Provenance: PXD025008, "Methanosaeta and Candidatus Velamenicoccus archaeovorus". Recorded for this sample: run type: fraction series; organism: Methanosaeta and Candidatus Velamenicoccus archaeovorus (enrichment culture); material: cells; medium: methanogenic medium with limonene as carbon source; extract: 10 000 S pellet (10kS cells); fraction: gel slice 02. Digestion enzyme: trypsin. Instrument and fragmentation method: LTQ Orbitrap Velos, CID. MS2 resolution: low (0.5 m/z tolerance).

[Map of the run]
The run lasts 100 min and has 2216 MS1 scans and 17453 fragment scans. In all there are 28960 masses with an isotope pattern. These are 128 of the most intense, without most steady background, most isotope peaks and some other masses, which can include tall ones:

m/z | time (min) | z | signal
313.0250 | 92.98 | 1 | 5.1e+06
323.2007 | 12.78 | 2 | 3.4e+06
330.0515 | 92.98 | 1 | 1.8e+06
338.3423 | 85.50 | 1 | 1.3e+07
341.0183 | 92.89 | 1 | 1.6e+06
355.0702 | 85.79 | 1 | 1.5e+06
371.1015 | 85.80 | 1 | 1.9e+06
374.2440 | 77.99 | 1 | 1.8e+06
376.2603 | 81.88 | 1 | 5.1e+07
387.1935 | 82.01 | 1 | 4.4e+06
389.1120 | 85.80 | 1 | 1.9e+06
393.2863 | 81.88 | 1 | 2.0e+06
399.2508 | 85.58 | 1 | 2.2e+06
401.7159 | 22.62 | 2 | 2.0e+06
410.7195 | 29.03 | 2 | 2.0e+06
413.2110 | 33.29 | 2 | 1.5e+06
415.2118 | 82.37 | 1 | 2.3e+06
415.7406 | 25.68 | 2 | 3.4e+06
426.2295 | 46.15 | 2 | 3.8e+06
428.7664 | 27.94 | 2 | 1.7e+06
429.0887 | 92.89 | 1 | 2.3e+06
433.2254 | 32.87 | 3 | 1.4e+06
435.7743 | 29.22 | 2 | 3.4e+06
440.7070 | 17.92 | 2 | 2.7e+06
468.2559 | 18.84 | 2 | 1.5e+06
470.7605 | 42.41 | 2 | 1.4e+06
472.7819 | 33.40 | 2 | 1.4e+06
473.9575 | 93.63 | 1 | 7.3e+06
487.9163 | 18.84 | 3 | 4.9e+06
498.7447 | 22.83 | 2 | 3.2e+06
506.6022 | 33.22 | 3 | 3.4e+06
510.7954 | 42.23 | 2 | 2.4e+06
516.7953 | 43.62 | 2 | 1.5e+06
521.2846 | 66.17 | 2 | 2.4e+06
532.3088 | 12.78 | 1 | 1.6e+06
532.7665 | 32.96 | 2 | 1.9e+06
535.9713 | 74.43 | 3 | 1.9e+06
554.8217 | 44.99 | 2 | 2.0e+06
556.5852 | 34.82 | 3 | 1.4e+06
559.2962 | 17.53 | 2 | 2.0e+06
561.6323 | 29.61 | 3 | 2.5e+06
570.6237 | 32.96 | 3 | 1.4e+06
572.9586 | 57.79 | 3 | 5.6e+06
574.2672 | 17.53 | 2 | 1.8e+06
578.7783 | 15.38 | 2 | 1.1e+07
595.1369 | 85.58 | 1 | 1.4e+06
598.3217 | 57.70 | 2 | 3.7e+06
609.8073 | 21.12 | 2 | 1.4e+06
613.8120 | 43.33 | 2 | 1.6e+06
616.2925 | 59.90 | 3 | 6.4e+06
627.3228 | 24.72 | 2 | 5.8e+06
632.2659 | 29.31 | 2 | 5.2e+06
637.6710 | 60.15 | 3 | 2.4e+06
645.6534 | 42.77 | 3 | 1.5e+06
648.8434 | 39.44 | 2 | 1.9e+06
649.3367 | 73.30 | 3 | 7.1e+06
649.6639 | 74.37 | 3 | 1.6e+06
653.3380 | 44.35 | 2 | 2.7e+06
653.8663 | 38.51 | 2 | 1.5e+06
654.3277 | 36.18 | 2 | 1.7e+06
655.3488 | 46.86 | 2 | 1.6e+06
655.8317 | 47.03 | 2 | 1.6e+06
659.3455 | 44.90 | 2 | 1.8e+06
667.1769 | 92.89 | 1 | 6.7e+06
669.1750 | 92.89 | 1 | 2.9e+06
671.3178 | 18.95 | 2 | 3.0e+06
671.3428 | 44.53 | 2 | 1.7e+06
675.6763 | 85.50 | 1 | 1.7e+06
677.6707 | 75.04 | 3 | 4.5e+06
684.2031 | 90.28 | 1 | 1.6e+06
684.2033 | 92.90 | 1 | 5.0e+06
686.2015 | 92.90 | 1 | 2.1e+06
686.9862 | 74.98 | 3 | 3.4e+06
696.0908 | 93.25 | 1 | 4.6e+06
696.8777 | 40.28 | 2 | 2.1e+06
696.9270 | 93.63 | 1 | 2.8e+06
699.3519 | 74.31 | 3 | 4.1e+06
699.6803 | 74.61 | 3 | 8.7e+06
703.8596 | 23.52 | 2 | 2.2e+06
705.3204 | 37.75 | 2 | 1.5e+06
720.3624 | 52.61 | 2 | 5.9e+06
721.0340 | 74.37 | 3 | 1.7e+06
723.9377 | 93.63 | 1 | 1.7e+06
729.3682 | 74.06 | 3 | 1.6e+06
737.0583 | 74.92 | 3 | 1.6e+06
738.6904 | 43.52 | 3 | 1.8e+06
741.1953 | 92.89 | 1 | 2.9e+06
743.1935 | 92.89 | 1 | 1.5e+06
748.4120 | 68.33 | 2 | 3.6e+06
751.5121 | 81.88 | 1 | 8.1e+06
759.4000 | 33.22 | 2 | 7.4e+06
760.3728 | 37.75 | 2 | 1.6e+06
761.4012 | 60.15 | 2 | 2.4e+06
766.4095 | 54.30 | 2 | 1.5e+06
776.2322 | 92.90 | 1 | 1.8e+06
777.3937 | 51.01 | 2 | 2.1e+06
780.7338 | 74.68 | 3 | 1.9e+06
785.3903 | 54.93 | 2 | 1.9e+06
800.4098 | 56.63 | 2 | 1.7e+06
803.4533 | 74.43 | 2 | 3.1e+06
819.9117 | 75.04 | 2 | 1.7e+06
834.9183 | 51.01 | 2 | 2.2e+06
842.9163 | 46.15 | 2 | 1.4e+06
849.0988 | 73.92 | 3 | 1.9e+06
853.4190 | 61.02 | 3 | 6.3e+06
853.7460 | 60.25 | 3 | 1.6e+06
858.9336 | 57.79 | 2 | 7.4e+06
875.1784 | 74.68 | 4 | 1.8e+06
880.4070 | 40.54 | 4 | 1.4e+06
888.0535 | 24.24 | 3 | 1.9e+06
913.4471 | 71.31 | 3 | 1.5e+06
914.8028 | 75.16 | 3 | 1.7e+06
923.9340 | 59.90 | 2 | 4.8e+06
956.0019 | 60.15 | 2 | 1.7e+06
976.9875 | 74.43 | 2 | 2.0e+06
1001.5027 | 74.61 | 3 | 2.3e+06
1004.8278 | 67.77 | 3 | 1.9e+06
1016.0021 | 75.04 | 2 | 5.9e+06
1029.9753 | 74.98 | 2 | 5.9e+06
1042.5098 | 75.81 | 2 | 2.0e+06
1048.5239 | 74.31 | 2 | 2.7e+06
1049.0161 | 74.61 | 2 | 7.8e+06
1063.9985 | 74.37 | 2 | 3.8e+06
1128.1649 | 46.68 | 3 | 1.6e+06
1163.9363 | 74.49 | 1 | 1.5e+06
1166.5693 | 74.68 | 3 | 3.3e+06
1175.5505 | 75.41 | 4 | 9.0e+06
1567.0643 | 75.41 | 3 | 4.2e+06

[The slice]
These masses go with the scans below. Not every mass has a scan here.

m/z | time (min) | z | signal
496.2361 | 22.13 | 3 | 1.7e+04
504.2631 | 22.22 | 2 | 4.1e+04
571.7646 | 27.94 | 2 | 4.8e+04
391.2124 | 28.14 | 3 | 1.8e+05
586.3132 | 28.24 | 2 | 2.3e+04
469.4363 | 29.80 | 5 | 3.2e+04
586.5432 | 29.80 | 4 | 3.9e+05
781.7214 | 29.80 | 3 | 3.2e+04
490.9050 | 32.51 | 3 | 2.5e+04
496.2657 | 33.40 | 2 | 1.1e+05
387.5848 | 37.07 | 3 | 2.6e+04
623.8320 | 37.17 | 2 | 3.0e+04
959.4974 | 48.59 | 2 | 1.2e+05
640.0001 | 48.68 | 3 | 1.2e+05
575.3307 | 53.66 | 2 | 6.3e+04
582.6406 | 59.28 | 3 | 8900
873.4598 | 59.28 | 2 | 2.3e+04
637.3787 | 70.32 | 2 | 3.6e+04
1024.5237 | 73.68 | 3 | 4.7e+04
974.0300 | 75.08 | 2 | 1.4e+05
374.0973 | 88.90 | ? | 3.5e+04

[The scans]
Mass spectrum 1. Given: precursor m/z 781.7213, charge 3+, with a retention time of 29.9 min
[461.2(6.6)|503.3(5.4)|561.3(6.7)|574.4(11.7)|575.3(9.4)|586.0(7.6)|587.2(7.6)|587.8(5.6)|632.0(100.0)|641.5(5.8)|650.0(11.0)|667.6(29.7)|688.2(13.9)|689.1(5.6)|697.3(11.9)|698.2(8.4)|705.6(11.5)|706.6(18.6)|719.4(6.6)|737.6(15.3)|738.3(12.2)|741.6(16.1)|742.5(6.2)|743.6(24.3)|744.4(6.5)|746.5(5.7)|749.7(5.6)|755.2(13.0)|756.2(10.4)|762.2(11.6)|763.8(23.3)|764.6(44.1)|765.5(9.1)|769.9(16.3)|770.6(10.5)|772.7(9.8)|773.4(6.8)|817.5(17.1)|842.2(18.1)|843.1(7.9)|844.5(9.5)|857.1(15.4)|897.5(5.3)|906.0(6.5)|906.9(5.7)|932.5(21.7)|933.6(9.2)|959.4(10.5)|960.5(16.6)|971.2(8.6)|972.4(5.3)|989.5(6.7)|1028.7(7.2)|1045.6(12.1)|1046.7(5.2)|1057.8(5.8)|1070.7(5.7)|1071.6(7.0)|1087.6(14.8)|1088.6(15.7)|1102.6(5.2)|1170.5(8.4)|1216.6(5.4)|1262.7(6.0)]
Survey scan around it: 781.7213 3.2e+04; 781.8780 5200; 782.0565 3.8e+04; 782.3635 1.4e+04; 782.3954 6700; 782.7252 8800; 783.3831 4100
Proposed peptide: DNSSEKHTGVDKLDSVQTIGGR
Probability correct: 99%
Could also be: none close
Matched peaks: 503.3 is y(5), 817.5 is y(8), 932.5 is y(9), 1045.6 is y(10), 773.4 is y(15)++, 842.2 is y(16)++, 906.0 is y(17)++, 1057.8 is y(20)++, 705.6 is y(20)+++, 743.6 is y(21)+++, 1170.5 is b(11), 586.0 is b(11)++, 650.0 is b(12)++, 706.6 is b(13)++, 763.8 is b(14)++, 857.1 is b(16)++, 697.3 is b(13)-H2O++, 933.6 is y(9) 13C, 1046.7 is y(10) 13C

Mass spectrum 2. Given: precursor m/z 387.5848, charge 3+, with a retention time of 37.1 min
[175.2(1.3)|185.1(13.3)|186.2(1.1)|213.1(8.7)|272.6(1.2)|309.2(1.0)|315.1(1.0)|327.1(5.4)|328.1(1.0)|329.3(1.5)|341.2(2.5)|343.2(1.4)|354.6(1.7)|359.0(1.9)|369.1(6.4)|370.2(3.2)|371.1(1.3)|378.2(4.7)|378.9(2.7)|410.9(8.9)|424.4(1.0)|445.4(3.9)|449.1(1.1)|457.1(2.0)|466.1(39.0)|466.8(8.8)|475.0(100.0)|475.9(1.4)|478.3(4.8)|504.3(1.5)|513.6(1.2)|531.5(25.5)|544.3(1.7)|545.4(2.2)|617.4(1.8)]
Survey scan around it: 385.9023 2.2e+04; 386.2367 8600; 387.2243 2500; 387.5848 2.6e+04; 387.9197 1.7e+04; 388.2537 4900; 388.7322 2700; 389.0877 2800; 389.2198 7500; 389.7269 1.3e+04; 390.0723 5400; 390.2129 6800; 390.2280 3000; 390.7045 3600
Proposed peptide: VIQYLVGLKK
Probability correct: 99%
Could also be: none close
Matched peaks: 445.4 is y(4), 410.9 is y(7)++, 475.0 is y(8)++, 531.5 is y(9)++, 213.1 is b(2), 341.2 is b(3), 378.2 is b(7)-H2O++, 185.1 is a(2)

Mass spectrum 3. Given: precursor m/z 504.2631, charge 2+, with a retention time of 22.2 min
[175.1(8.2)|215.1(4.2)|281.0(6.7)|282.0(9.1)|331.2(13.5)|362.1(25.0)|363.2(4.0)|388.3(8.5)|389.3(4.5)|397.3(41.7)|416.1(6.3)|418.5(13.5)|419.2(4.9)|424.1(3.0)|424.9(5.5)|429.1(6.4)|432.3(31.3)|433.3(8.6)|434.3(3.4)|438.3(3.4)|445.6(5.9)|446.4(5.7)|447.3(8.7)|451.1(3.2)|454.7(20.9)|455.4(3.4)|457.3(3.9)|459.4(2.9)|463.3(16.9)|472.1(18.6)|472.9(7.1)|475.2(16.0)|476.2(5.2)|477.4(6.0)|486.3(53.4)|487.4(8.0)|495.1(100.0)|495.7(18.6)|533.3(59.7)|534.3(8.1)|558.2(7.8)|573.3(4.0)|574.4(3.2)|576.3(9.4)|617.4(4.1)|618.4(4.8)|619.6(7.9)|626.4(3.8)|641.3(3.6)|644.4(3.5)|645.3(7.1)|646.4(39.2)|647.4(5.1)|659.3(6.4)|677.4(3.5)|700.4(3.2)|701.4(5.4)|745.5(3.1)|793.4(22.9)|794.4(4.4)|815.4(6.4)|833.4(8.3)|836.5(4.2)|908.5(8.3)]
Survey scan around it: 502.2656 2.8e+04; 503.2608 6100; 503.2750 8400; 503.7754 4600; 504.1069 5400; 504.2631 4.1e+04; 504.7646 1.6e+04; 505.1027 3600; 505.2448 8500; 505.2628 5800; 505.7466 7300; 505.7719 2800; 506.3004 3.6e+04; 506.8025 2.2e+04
Proposed peptide: VDM[Oxidation]LTTGVR
Probability correct: 99%
Could also be: none close
Matched peaks: 175.1 is y(1), 331.2 is y(3), 432.3 is y(4), 533.3 is y(5), 646.4 is y(6), 793.4 is y(7), 397.3 is y(7)++, 908.5 is y(8), 454.7 is y(8)++, 215.1 is b(2), 362.1 is b(3), 475.2 is b(4), 576.3 is b(5), 677.4 is b(6), 833.4 is b(8), 388.3 is y(7)-H2O++, 457.3 is b(4)-H2O, 558.2 is b(5)-H2O, 659.3 is b(6)-H2O, 815.4 is b(8)-H2O, 495.1 is precursor-H2O++, 363.2 is b(3) 13C, 433.3 is y(4) 13C, 476.2 is b(4) 13C, 534.3 is y(5) 13C, 647.4 is y(6) 13C, 794.4 is y(7) 13C

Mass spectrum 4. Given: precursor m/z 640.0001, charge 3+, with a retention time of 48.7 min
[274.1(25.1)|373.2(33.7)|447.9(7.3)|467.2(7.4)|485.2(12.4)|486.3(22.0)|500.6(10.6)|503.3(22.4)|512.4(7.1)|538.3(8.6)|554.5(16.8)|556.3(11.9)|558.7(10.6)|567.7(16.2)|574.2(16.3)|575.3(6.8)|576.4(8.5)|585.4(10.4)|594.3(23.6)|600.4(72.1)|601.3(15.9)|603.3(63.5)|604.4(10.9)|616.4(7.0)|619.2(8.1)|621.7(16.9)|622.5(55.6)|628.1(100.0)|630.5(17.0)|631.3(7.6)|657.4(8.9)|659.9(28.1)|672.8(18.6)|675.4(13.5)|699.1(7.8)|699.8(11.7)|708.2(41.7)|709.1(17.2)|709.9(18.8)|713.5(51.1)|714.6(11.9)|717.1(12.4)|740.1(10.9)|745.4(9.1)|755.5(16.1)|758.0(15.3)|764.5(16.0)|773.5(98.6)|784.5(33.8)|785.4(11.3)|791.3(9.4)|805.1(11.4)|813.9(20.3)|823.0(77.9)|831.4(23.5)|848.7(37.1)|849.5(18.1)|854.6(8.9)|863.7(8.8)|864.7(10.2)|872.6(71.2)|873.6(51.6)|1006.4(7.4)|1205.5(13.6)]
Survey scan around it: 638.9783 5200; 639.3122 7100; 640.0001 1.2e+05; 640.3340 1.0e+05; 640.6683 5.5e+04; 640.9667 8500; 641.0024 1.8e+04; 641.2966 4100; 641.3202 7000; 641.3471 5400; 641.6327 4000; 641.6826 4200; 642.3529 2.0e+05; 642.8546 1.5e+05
Proposed peptide: ATSGSVATSDEQALNLVVR
Probability correct: 99%
Could also be: none close
Matched peaks: 274.1 is y(2), 373.2 is y(3), 486.3 is y(4), 600.4 is y(5), 713.5 is y(6), 784.5 is y(7), 622.5 is y(11)++, 672.8 is y(12)++, 708.2 is y(13)++, 758.0 is y(14)++, 574.2 is b(7), 675.4 is b(8), 1006.4 is b(11), 567.7 is b(12)++, 1205.5 is b(13), 603.3 is b(13)++, 659.9 is b(14)++, 717.1 is b(15)++, 773.5 is b(16)++, 823.0 is b(17)++, 872.6 is b(18)++, 512.4 is y(9)-H2O++, 485.2 is b(6)-H2O, 556.3 is b(7)-H2O, 558.7 is b(12)-H2O++, 594.3 is b(13)-H2O++, 764.5 is b(16)-H2O++, 813.9 is b(17)-H2O++, 575.3 is b(7) 13C, 601.3 is y(5) 13C, 714.6 is y(6) 13C, 785.4 is y(7) 13C

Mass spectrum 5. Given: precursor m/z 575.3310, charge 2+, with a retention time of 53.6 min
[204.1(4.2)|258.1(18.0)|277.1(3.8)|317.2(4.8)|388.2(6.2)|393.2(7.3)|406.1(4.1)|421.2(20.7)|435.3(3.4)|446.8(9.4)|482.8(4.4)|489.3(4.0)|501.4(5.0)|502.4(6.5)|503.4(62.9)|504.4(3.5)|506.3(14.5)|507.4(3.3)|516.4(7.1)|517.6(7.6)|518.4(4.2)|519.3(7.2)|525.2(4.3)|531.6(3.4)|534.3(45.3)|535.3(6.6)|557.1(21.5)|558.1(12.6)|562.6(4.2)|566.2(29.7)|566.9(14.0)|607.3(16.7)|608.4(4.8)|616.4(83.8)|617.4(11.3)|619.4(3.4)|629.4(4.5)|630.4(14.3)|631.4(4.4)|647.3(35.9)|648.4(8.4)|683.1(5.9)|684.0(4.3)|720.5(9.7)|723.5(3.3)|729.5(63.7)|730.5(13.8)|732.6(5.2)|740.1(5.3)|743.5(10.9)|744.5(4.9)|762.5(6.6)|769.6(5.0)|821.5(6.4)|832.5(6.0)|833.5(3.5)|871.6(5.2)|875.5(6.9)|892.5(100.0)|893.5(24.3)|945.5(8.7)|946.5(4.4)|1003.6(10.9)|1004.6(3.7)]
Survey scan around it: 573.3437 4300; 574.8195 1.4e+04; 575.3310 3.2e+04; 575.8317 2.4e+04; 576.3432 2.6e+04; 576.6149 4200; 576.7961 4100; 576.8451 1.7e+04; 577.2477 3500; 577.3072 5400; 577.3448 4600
Proposed peptide: SGIYIIDLQK
Probability correct: 99%
Could also be: none close
Matched peaks: 388.2 is y(3), 503.4 is y(4), 616.4 is y(5), 729.5 is y(6), 892.5 is y(7), 446.8 is y(7)++, 258.1 is b(3), 421.2 is b(4), 534.3 is b(5), 647.3 is b(6), 762.5 is b(7), 1003.6 is b(9), 629.4 is b(6)-H2O, 393.2 is a(4), 506.3 is a(5), 619.4 is a(6), 566.2 is precursor-H2O++, 504.4 is y(4) 13C, 535.3 is b(5) 13C, 617.4 is y(5) 13C, 648.4 is b(6) 13C, 730.5 is y(6) 13C, 893.5 is y(7) 13C, 1004.6 is b(9) 13C

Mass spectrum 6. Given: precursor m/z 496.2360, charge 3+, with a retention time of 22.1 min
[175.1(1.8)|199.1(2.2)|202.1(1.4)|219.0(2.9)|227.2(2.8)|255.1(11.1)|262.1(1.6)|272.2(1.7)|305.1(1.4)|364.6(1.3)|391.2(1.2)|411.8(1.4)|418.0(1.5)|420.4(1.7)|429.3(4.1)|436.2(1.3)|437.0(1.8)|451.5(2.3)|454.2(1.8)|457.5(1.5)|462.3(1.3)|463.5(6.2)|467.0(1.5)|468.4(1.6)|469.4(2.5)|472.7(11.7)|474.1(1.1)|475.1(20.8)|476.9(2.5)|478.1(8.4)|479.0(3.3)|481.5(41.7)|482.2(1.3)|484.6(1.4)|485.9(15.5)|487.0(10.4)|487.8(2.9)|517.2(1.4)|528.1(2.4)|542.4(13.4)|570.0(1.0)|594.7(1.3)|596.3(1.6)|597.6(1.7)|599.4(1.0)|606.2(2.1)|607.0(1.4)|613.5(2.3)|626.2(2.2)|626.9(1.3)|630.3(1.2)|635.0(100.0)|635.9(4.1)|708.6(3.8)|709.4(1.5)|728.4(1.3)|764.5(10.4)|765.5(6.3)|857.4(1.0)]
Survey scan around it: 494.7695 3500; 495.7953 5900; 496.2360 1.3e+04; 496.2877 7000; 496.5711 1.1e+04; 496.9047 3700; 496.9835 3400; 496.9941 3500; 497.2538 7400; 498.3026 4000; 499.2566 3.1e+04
Proposed peptide: AM[Oxidation]GQILEEAHESR
Probability correct: 99%
Could also be: none close
Matched peaks: 528.1 is y(4), 429.3 is y(7)++, 485.9 is y(8)++, 542.4 is y(9)++, 606.2 is y(10)++, 635.0 is y(11)++, 708.6 is y(12)++, 472.7 is y(12)+++, 219.0 is b(2), 613.5 is b(11)++, 476.9 is y(8)-H2O++

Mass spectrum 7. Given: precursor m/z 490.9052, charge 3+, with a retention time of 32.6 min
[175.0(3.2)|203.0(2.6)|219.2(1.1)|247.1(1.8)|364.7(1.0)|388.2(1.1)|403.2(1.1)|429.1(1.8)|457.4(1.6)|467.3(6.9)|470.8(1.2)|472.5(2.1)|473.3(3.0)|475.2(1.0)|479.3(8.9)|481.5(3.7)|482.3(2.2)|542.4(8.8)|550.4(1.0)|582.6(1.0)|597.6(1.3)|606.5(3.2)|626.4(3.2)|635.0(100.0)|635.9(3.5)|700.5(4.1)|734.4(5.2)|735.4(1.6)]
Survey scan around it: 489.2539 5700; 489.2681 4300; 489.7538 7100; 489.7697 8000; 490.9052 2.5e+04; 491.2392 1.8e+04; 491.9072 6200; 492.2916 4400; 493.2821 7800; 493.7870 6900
Compared with scan 6, the neutral mass is about 15.99 Da lighter. The peaks in common include scan 6's y(9)++, y(10)++ and y(11)++. Moved by the same mass, divided by the ion's charge: that scan's b(2) to 203.0, y(12)++ to 700.5, y(12)+++ to 467.3.
Proposed peptide: AMGQILEEAHESR
Probability correct: 99%
Could also be: none close
Matched peaks: 542.4 is y(9)++, 606.5 is y(10)++, 635.0 is y(11)++, 700.5 is y(12)++, 467.3 is y(12)+++, 203.0 is b(2), 472.5 is b(9)++, 473.3 is a(5)

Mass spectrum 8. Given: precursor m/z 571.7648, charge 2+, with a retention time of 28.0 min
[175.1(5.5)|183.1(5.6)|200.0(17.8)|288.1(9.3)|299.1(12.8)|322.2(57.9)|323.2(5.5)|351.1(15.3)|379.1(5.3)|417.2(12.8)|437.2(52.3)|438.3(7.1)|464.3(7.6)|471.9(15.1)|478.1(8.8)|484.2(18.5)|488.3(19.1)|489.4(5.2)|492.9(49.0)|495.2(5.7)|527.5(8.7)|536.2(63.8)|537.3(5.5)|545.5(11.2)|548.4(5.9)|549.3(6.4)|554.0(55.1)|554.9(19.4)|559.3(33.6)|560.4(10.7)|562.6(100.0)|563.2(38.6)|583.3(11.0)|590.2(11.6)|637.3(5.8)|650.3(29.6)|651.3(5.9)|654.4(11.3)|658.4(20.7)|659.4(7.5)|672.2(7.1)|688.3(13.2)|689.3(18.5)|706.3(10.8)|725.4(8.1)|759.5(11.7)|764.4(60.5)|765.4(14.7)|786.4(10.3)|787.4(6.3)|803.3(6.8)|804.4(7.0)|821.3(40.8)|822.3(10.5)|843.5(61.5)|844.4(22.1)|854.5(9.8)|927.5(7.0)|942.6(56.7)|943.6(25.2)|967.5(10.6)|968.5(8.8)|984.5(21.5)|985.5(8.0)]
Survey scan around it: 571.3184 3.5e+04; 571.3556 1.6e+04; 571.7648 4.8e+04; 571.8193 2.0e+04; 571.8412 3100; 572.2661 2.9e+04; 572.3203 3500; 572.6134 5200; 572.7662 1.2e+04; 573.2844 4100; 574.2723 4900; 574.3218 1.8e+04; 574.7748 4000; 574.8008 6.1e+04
Proposed peptide: ASGYNNVDFR
Probability correct: 99%
Could also be: none close
Matched peaks: 175.1 is y(1), 322.2 is y(2), 437.2 is y(3), 536.2 is y(4), 650.3 is y(5), 764.4 is y(6), 927.5 is y(7), 464.3 is y(7)++, 984.5 is y(8), 492.9 is y(8)++, 379.1 is b(4), 706.3 is b(7), 821.3 is b(8), 590.2 is b(6)-NH3, 688.3 is b(7)-H2O, 689.3 is b(7)-NH3, 803.3 is b(8)-H2O, 804.4 is b(8)-NH3, 351.1 is a(4), 562.6 is precursor-H2O++, 438.3 is y(3) 13C, 537.3 is y(4) 13C, 651.3 is y(5) 13C, 765.4 is y(6) 13C, 822.3 is b(8) 13C, 985.5 is y(8) 13C

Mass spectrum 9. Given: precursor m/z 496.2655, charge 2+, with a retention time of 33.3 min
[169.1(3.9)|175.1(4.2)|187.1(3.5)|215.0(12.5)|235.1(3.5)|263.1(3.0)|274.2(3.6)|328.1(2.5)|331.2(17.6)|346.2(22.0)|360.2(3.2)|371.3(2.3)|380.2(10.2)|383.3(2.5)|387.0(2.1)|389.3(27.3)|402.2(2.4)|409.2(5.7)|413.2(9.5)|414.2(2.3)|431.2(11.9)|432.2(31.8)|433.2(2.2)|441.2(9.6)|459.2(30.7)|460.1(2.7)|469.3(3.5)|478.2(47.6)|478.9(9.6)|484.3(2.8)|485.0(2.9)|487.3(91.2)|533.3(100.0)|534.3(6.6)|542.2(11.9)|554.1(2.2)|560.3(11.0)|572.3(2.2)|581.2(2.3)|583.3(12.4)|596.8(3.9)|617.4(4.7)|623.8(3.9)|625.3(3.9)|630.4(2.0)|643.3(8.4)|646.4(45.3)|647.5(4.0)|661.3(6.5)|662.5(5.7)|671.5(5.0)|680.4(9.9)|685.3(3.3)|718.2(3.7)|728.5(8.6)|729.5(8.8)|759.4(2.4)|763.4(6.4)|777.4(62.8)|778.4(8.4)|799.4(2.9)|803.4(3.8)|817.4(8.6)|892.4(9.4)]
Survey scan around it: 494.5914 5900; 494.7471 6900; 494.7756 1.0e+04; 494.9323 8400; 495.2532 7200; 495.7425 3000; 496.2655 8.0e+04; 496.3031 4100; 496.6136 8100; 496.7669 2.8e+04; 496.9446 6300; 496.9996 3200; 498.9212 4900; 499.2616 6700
Relative to scan 3, this peptide measures about 16.00 Da lighter. Recurring here: scan 3's b(2), y(1), y(3), y(4), y(5) and y(6). Shifted by that mass: that scan's b(3) to 346.2, b(4) to 459.2, b(5) to 560.3, b(6) to 661.3, b(8) to 817.4.
Proposed peptide: VDMLTTGVR
Probability correct: 99%
Could also be: none close
Matched peaks: 175.1 is y(1), 274.2 is y(2), 331.2 is y(3), 432.2 is y(4), 533.3 is y(5), 646.4 is y(6), 777.4 is y(7), 389.3 is y(7)++, 892.4 is y(8), 215.0 is b(2), 346.2 is b(3), 459.2 is b(4), 560.3 is b(5), 661.3 is b(6), 718.2 is b(7), 817.4 is b(8), 759.4 is y(7)-H2O, 380.2 is y(7)-H2O++, 328.1 is b(3)-H2O, 441.2 is b(4)-H2O, 542.2 is b(5)-H2O, 643.3 is b(6)-H2O, 799.4 is b(8)-H2O, 187.1 is a(2), 487.3 is precursor-H2O++, 433.2 is y(4) 13C, 460.1 is b(4) 13C, 534.3 is y(5) 13C, 647.5 is y(6) 13C, 778.4 is y(7) 13C

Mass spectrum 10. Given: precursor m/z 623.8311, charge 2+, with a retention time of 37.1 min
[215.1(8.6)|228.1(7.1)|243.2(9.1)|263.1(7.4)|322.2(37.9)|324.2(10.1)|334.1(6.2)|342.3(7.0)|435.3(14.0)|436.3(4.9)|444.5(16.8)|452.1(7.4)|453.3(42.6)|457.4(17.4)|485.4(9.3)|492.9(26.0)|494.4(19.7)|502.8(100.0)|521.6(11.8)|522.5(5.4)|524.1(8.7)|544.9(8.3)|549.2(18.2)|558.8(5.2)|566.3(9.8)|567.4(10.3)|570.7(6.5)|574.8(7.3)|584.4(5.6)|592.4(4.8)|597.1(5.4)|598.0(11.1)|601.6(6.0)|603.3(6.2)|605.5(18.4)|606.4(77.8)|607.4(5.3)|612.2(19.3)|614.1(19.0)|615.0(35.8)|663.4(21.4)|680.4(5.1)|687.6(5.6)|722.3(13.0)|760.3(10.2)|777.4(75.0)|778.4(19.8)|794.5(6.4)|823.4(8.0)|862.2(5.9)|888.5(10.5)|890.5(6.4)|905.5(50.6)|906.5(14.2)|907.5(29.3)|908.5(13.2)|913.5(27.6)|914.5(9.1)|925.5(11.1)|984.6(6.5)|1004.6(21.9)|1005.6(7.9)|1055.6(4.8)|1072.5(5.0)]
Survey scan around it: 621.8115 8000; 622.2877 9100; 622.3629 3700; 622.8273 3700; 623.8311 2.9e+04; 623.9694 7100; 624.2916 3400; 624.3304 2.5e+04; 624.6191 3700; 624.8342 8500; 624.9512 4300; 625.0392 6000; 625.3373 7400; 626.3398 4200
Proposed peptide: EIVQNNNIFR
Probability correct: 99%
Could also be: none close
Matched peaks: 322.2 is y(2), 435.3 is y(3), 549.2 is y(4), 663.4 is y(5), 777.4 is y(6), 905.5 is y(7), 1004.6 is y(8), 502.8 is y(8)++, 243.2 is b(2), 342.3 is b(3), 584.4 is b(5), 925.5 is b(8), 1072.5 is b(9), 324.2 is b(3)-H2O, 452.1 is b(4)-H2O, 566.3 is b(5)-H2O, 680.4 is b(6)-H2O, 794.5 is b(7)-H2O, 907.5 is b(8)-H2O, 1055.6 is b(9)-NH3, 215.1 is a(2), 453.3 is b(4)-NH3 or y(7)++, 615.0 is precursor-H2O++, 436.3 is y(3) 13C, 778.4 is y(6) 13C, 906.5 is y(7) 13C, 908.5 is b(8)-H2O 13C, 1005.6 is y(8) 13C

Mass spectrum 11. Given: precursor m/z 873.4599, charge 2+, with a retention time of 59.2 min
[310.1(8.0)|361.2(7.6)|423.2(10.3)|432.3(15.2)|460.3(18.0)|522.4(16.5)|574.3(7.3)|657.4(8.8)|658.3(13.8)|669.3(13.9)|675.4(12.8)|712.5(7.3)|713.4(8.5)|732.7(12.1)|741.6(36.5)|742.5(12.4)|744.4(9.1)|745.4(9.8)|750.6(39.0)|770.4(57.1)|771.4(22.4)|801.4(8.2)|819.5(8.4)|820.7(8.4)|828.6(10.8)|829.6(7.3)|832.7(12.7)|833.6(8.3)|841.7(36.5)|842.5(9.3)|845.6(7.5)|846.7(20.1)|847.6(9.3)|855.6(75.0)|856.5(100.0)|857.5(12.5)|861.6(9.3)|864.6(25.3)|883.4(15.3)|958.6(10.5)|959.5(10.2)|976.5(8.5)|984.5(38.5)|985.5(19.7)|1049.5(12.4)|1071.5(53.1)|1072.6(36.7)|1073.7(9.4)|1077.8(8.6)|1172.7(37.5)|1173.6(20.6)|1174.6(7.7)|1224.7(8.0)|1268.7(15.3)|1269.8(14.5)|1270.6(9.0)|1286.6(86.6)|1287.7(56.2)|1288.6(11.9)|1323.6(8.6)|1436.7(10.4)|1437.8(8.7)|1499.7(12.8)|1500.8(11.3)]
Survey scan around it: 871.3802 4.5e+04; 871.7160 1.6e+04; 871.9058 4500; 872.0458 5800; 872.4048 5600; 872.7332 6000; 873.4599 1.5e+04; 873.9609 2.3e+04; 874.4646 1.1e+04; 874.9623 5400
Proposed peptide: FVGGVNTSTITM[Oxidation]VLYK
Probability correct: 99%
Could also be: none close
Matched peaks: 310.1 is y(2), 423.2 is y(3), 522.4 is y(4), 669.3 is y(5), 770.4 is y(6), 883.4 is y(7), 984.5 is y(8), 1071.5 is y(9), 1172.7 is y(10), 1286.6 is y(11), 1499.7 is y(14), 750.6 is y(14)++, 361.2 is b(4), 460.3 is b(5), 574.3 is b(6), 675.4 is b(7), 976.5 is b(10), 1224.7 is b(12), 1323.6 is b(13), 1436.7 is b(14), 657.4 is b(7)-H2O, 658.3 is b(7)-NH3, 744.4 is b(8)-H2O, 745.4 is b(8)-NH3, 845.6 is b(9)-H2O, 958.6 is b(10)-H2O, 432.3 is a(5), 1049.5 is a(11), 864.6 is precursor-H2O++, 771.4 is y(6) 13C, 985.5 is y(8) 13C, 1072.6 is y(9) 13C, 1173.6 is y(10) 13C, 1287.7 is y(11) 13C, 1437.8 is b(14) 13C, 1500.8 is y(14) 13C

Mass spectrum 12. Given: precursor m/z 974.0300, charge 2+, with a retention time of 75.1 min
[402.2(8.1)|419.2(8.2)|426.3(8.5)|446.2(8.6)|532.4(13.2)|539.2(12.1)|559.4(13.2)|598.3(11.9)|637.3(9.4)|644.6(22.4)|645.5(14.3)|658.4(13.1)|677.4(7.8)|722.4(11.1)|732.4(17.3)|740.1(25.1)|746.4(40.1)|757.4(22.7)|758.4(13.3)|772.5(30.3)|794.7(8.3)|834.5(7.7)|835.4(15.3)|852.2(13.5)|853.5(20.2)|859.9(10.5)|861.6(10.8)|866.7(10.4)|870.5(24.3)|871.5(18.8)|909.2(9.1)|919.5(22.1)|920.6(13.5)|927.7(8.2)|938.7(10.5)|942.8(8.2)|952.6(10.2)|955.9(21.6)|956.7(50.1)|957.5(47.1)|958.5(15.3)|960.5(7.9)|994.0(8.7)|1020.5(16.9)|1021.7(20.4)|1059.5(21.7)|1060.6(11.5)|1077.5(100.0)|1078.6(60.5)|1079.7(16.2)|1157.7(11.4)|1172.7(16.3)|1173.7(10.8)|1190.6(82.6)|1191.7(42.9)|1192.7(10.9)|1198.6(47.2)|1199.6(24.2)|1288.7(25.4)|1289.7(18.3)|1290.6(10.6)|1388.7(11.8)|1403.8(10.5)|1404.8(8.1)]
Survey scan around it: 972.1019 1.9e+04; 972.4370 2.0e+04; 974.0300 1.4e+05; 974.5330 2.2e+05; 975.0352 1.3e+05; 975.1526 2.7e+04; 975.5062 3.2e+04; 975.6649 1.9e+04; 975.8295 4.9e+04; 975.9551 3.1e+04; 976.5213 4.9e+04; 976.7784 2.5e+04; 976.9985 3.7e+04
Proposed peptide: LDITTNVLGTFNVLEAAR
Probability correct: 99%
Could also be: none close
Matched peaks: 446.2 is y(4), 559.4 is y(5), 772.5 is y(7), 919.5 is y(8), 1020.5 is y(9), 1077.5 is y(10), 1190.6 is y(11), 1403.8 is y(13), 757.4 is b(7), 870.5 is b(8), 1388.7 is b(13), 1172.7 is y(11)-H2O, 853.5 is b(8)-NH3, 658.4 is b(6) or y(6), 758.4 is b(7) 13C, 920.6 is y(8) 13C, 1078.6 is y(10) 13C, 1173.7 is y(11)-H2O 13C, 1191.7 is y(11) 13C, 1404.8 is y(13) 13C

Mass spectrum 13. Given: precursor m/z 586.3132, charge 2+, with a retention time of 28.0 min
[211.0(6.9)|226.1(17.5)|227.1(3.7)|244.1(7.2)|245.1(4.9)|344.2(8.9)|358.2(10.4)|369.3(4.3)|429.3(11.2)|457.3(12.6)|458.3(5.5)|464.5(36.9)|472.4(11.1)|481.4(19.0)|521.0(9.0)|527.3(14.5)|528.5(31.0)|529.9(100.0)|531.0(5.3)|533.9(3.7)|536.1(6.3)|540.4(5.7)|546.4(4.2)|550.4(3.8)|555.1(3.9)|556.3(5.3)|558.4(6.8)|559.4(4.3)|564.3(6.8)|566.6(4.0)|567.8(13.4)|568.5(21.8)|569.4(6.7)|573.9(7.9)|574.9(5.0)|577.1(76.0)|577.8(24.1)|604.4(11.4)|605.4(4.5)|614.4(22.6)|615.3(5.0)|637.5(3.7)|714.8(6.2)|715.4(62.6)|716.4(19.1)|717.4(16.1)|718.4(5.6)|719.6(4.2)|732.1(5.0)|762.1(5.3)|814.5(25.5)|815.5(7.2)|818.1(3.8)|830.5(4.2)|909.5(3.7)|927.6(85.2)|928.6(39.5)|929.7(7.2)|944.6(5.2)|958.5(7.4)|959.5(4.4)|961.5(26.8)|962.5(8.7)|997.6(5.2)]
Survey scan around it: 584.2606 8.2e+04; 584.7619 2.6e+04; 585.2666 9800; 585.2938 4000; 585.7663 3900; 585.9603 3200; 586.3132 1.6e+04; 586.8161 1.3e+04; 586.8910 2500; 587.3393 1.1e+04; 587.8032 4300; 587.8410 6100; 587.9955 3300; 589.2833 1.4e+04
Proposed peptide: LPFVTSGTGHR
Probability correct: 99%
Could also be: none close
Matched peaks: 369.3 is y(3), 527.3 is y(5), 614.4 is y(6), 715.4 is y(7), 814.5 is y(8), 961.5 is y(9), 481.4 is y(9)++, 529.9 is y(10)++, 358.2 is b(3), 457.3 is b(4), 558.4 is b(5), 997.6 is b(10), 944.6 is y(9)-NH3, 472.4 is y(9)-H2O++, 521.0 is y(10)-H2O++, 540.4 is b(5)-H2O, 429.3 is a(4), 577.1 is precursor-H2O++, 615.3 is y(6) 13C, 716.4 is y(7) 13C, 815.5 is y(8) 13C, 962.5 is y(9) 13C

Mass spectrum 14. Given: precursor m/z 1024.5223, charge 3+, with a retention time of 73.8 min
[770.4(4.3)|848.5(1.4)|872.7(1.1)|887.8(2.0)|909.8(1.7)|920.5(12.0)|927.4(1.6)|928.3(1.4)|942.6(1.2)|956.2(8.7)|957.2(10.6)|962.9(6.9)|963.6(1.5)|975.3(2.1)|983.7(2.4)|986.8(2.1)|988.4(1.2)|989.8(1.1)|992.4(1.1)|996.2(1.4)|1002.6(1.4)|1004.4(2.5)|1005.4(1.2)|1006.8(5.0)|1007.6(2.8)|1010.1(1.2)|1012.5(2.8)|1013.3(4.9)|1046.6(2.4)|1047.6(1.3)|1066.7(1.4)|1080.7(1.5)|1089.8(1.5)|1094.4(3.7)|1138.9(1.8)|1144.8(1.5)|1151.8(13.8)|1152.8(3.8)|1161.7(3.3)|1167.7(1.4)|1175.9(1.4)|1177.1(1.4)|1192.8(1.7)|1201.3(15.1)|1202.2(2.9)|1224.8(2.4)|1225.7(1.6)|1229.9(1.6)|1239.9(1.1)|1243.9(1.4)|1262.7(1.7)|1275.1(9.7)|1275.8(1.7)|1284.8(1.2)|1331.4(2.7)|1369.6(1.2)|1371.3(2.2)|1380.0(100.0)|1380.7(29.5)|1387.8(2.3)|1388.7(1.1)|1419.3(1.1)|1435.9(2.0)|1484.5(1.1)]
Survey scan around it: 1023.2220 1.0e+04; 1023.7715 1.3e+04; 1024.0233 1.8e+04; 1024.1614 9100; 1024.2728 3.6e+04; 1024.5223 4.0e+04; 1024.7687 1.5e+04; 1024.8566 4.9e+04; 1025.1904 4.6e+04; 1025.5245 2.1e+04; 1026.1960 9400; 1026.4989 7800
Proposed peptide: NAQPLFVDYLGNSLAVAHN[Deamidated]GNLVNSSSLR
Probability correct: 70%
Could also be: NAQPLFVDYLGNSLAVAHNGNLVN[Deamidated]SSSLR, probability 5%; NAQPLFVDYLGNSLAVAHNGN[Deamidated]LVNSSSLR, probability 5%
The peaks do not settle the modification site.
Matched peaks, assuming the first: 1046.6 is y(10), 1012.5 is y(20)++, 1094.4 is y(21)++, 1151.8 is y(22)++, 1201.3 is y(23)++, 1275.1 is y(24)++, 1331.4 is y(25)++, 1380.0 is y(26)++, 920.5 is y(26)+++, 986.8 is y(28)+++, 956.2 is y(19)++ or b(18)++, 957.2 is y(27)-H2O+++ or y(27)-NH3+++, 1047.6 is y(10) 13C

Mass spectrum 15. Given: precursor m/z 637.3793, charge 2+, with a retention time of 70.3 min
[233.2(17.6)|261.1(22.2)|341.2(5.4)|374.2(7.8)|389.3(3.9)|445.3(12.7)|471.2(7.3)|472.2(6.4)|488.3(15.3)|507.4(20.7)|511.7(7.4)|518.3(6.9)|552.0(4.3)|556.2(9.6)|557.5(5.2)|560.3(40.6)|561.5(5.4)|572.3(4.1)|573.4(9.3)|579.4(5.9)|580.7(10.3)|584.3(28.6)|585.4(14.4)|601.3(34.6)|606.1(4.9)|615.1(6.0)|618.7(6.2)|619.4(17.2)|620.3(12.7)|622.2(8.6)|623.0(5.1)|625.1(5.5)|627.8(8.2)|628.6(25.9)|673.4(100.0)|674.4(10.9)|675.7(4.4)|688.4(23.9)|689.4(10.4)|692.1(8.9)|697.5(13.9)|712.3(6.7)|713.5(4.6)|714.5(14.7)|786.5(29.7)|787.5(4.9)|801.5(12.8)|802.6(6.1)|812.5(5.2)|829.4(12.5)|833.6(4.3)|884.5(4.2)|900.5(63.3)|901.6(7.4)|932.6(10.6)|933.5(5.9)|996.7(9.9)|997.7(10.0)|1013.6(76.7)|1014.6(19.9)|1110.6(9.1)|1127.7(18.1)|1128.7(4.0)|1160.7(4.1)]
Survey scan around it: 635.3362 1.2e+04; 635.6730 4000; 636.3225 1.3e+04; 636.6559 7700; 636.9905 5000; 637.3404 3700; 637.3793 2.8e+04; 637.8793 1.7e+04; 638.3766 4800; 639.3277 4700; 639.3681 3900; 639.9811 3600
Proposed peptide: LFLNLIDNAIK
Probability correct: 99%
Could also be: none close
Matched peaks: 445.3 is y(4), 560.3 is y(5), 673.4 is y(6), 786.5 is y(7), 900.5 is y(8), 1013.6 is y(9), 507.4 is y(9)++, 1160.7 is y(10), 261.1 is b(2), 374.2 is b(3), 488.3 is b(4), 601.3 is b(5), 714.5 is b(6), 829.4 is b(7), 1014.6 is b(9), 1127.7 is b(10), 471.2 is b(4)-NH3, 584.3 is b(5)-NH3, 697.5 is b(6)-NH3, 812.5 is b(7)-NH3, 1110.6 is b(10)-NH3, 233.2 is a(2), 573.4 is a(5), 996.7 is y(9)-NH3 or b(9)-H2O, 628.6 is precursor-H2O++, 561.5 is y(5) 13C, 585.4 is b(5)-NH3 13C, 674.4 is y(6) 13C, 787.5 is y(7) 13C, 901.6 is y(8) 13C, 1128.7 is b(10) 13C

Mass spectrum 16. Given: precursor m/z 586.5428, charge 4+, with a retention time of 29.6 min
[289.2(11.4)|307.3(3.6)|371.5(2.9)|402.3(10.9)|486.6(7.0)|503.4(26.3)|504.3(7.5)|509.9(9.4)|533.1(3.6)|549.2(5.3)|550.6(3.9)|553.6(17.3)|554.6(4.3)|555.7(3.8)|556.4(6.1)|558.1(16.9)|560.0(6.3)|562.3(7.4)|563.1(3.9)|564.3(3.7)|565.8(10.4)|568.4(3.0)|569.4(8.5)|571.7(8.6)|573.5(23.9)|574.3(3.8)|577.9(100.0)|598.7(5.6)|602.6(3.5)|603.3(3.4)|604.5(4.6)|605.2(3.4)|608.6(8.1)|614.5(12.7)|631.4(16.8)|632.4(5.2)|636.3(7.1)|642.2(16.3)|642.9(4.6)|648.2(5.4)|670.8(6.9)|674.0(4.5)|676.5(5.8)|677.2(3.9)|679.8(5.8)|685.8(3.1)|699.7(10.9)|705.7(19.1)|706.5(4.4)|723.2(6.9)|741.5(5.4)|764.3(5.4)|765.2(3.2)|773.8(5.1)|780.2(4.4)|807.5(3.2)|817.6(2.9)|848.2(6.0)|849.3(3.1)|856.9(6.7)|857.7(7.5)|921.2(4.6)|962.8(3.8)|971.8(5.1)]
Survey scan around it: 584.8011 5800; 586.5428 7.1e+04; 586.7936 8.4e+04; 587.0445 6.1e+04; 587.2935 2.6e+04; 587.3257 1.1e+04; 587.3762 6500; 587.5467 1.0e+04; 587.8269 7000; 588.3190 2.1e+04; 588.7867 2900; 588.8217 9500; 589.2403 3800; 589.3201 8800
The same neutral mass as scan 1, at another charge and at about the same time. Shared peaks include scan 1's y(5), y(8) and y(20)+++.
Proposed peptide: DNSSEKHTGVDKLDSVQTIGGR
Probability correct: 99%
Could also be: none close
Matched peaks: 289.2 is y(3), 402.3 is y(4), 503.4 is y(5), 631.4 is y(6), 817.6 is y(8), 705.7 is y(20)+++, 509.9 is b(14)+++, 571.7 is b(16)+++, 614.5 is y(6)-NH3 or b(17)+++, 504.3 is y(5) 13C, 632.4 is y(6) 13C

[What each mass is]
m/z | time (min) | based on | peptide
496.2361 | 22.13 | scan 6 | AM[Oxidation]GQILEEAHESR
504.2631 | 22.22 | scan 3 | VDM[Oxidation]LTTGVR
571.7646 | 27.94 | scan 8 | ASGYNNVDFR
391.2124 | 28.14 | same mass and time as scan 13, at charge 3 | LPFVTSGTGHR
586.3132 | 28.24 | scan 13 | LPFVTSGTGHR
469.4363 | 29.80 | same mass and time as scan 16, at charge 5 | DNSSEKHTGVDKLDSVQTIGGR
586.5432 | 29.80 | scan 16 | DNSSEKHTGVDKLDSVQTIGGR
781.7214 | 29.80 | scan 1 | DNSSEKHTGVDKLDSVQTIGGR
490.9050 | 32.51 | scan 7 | AMGQILEEAHESR
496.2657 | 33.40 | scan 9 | VDMLTTGVR
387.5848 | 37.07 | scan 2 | VIQYLVGLKK
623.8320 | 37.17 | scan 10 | EIVQNNNIFR
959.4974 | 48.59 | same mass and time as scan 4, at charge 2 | ATSGSVATSDEQALNLVVR
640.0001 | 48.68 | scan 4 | ATSGSVATSDEQALNLVVR
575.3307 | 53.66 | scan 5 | SGIYIIDLQK
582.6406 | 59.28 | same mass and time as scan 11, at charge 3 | FVGGVNTSTITM[Oxidation]VLYK
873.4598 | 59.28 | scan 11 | FVGGVNTSTITM[Oxidation]VLYK
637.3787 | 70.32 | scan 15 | LFLNLIDNAIK
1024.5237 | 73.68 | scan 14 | NAQPLFVDYLGNSLAVAHN[Deamidated]GNLVNSSSLR (site uncertain)
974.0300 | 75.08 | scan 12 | LDITTNVLGTFNVLEAAR
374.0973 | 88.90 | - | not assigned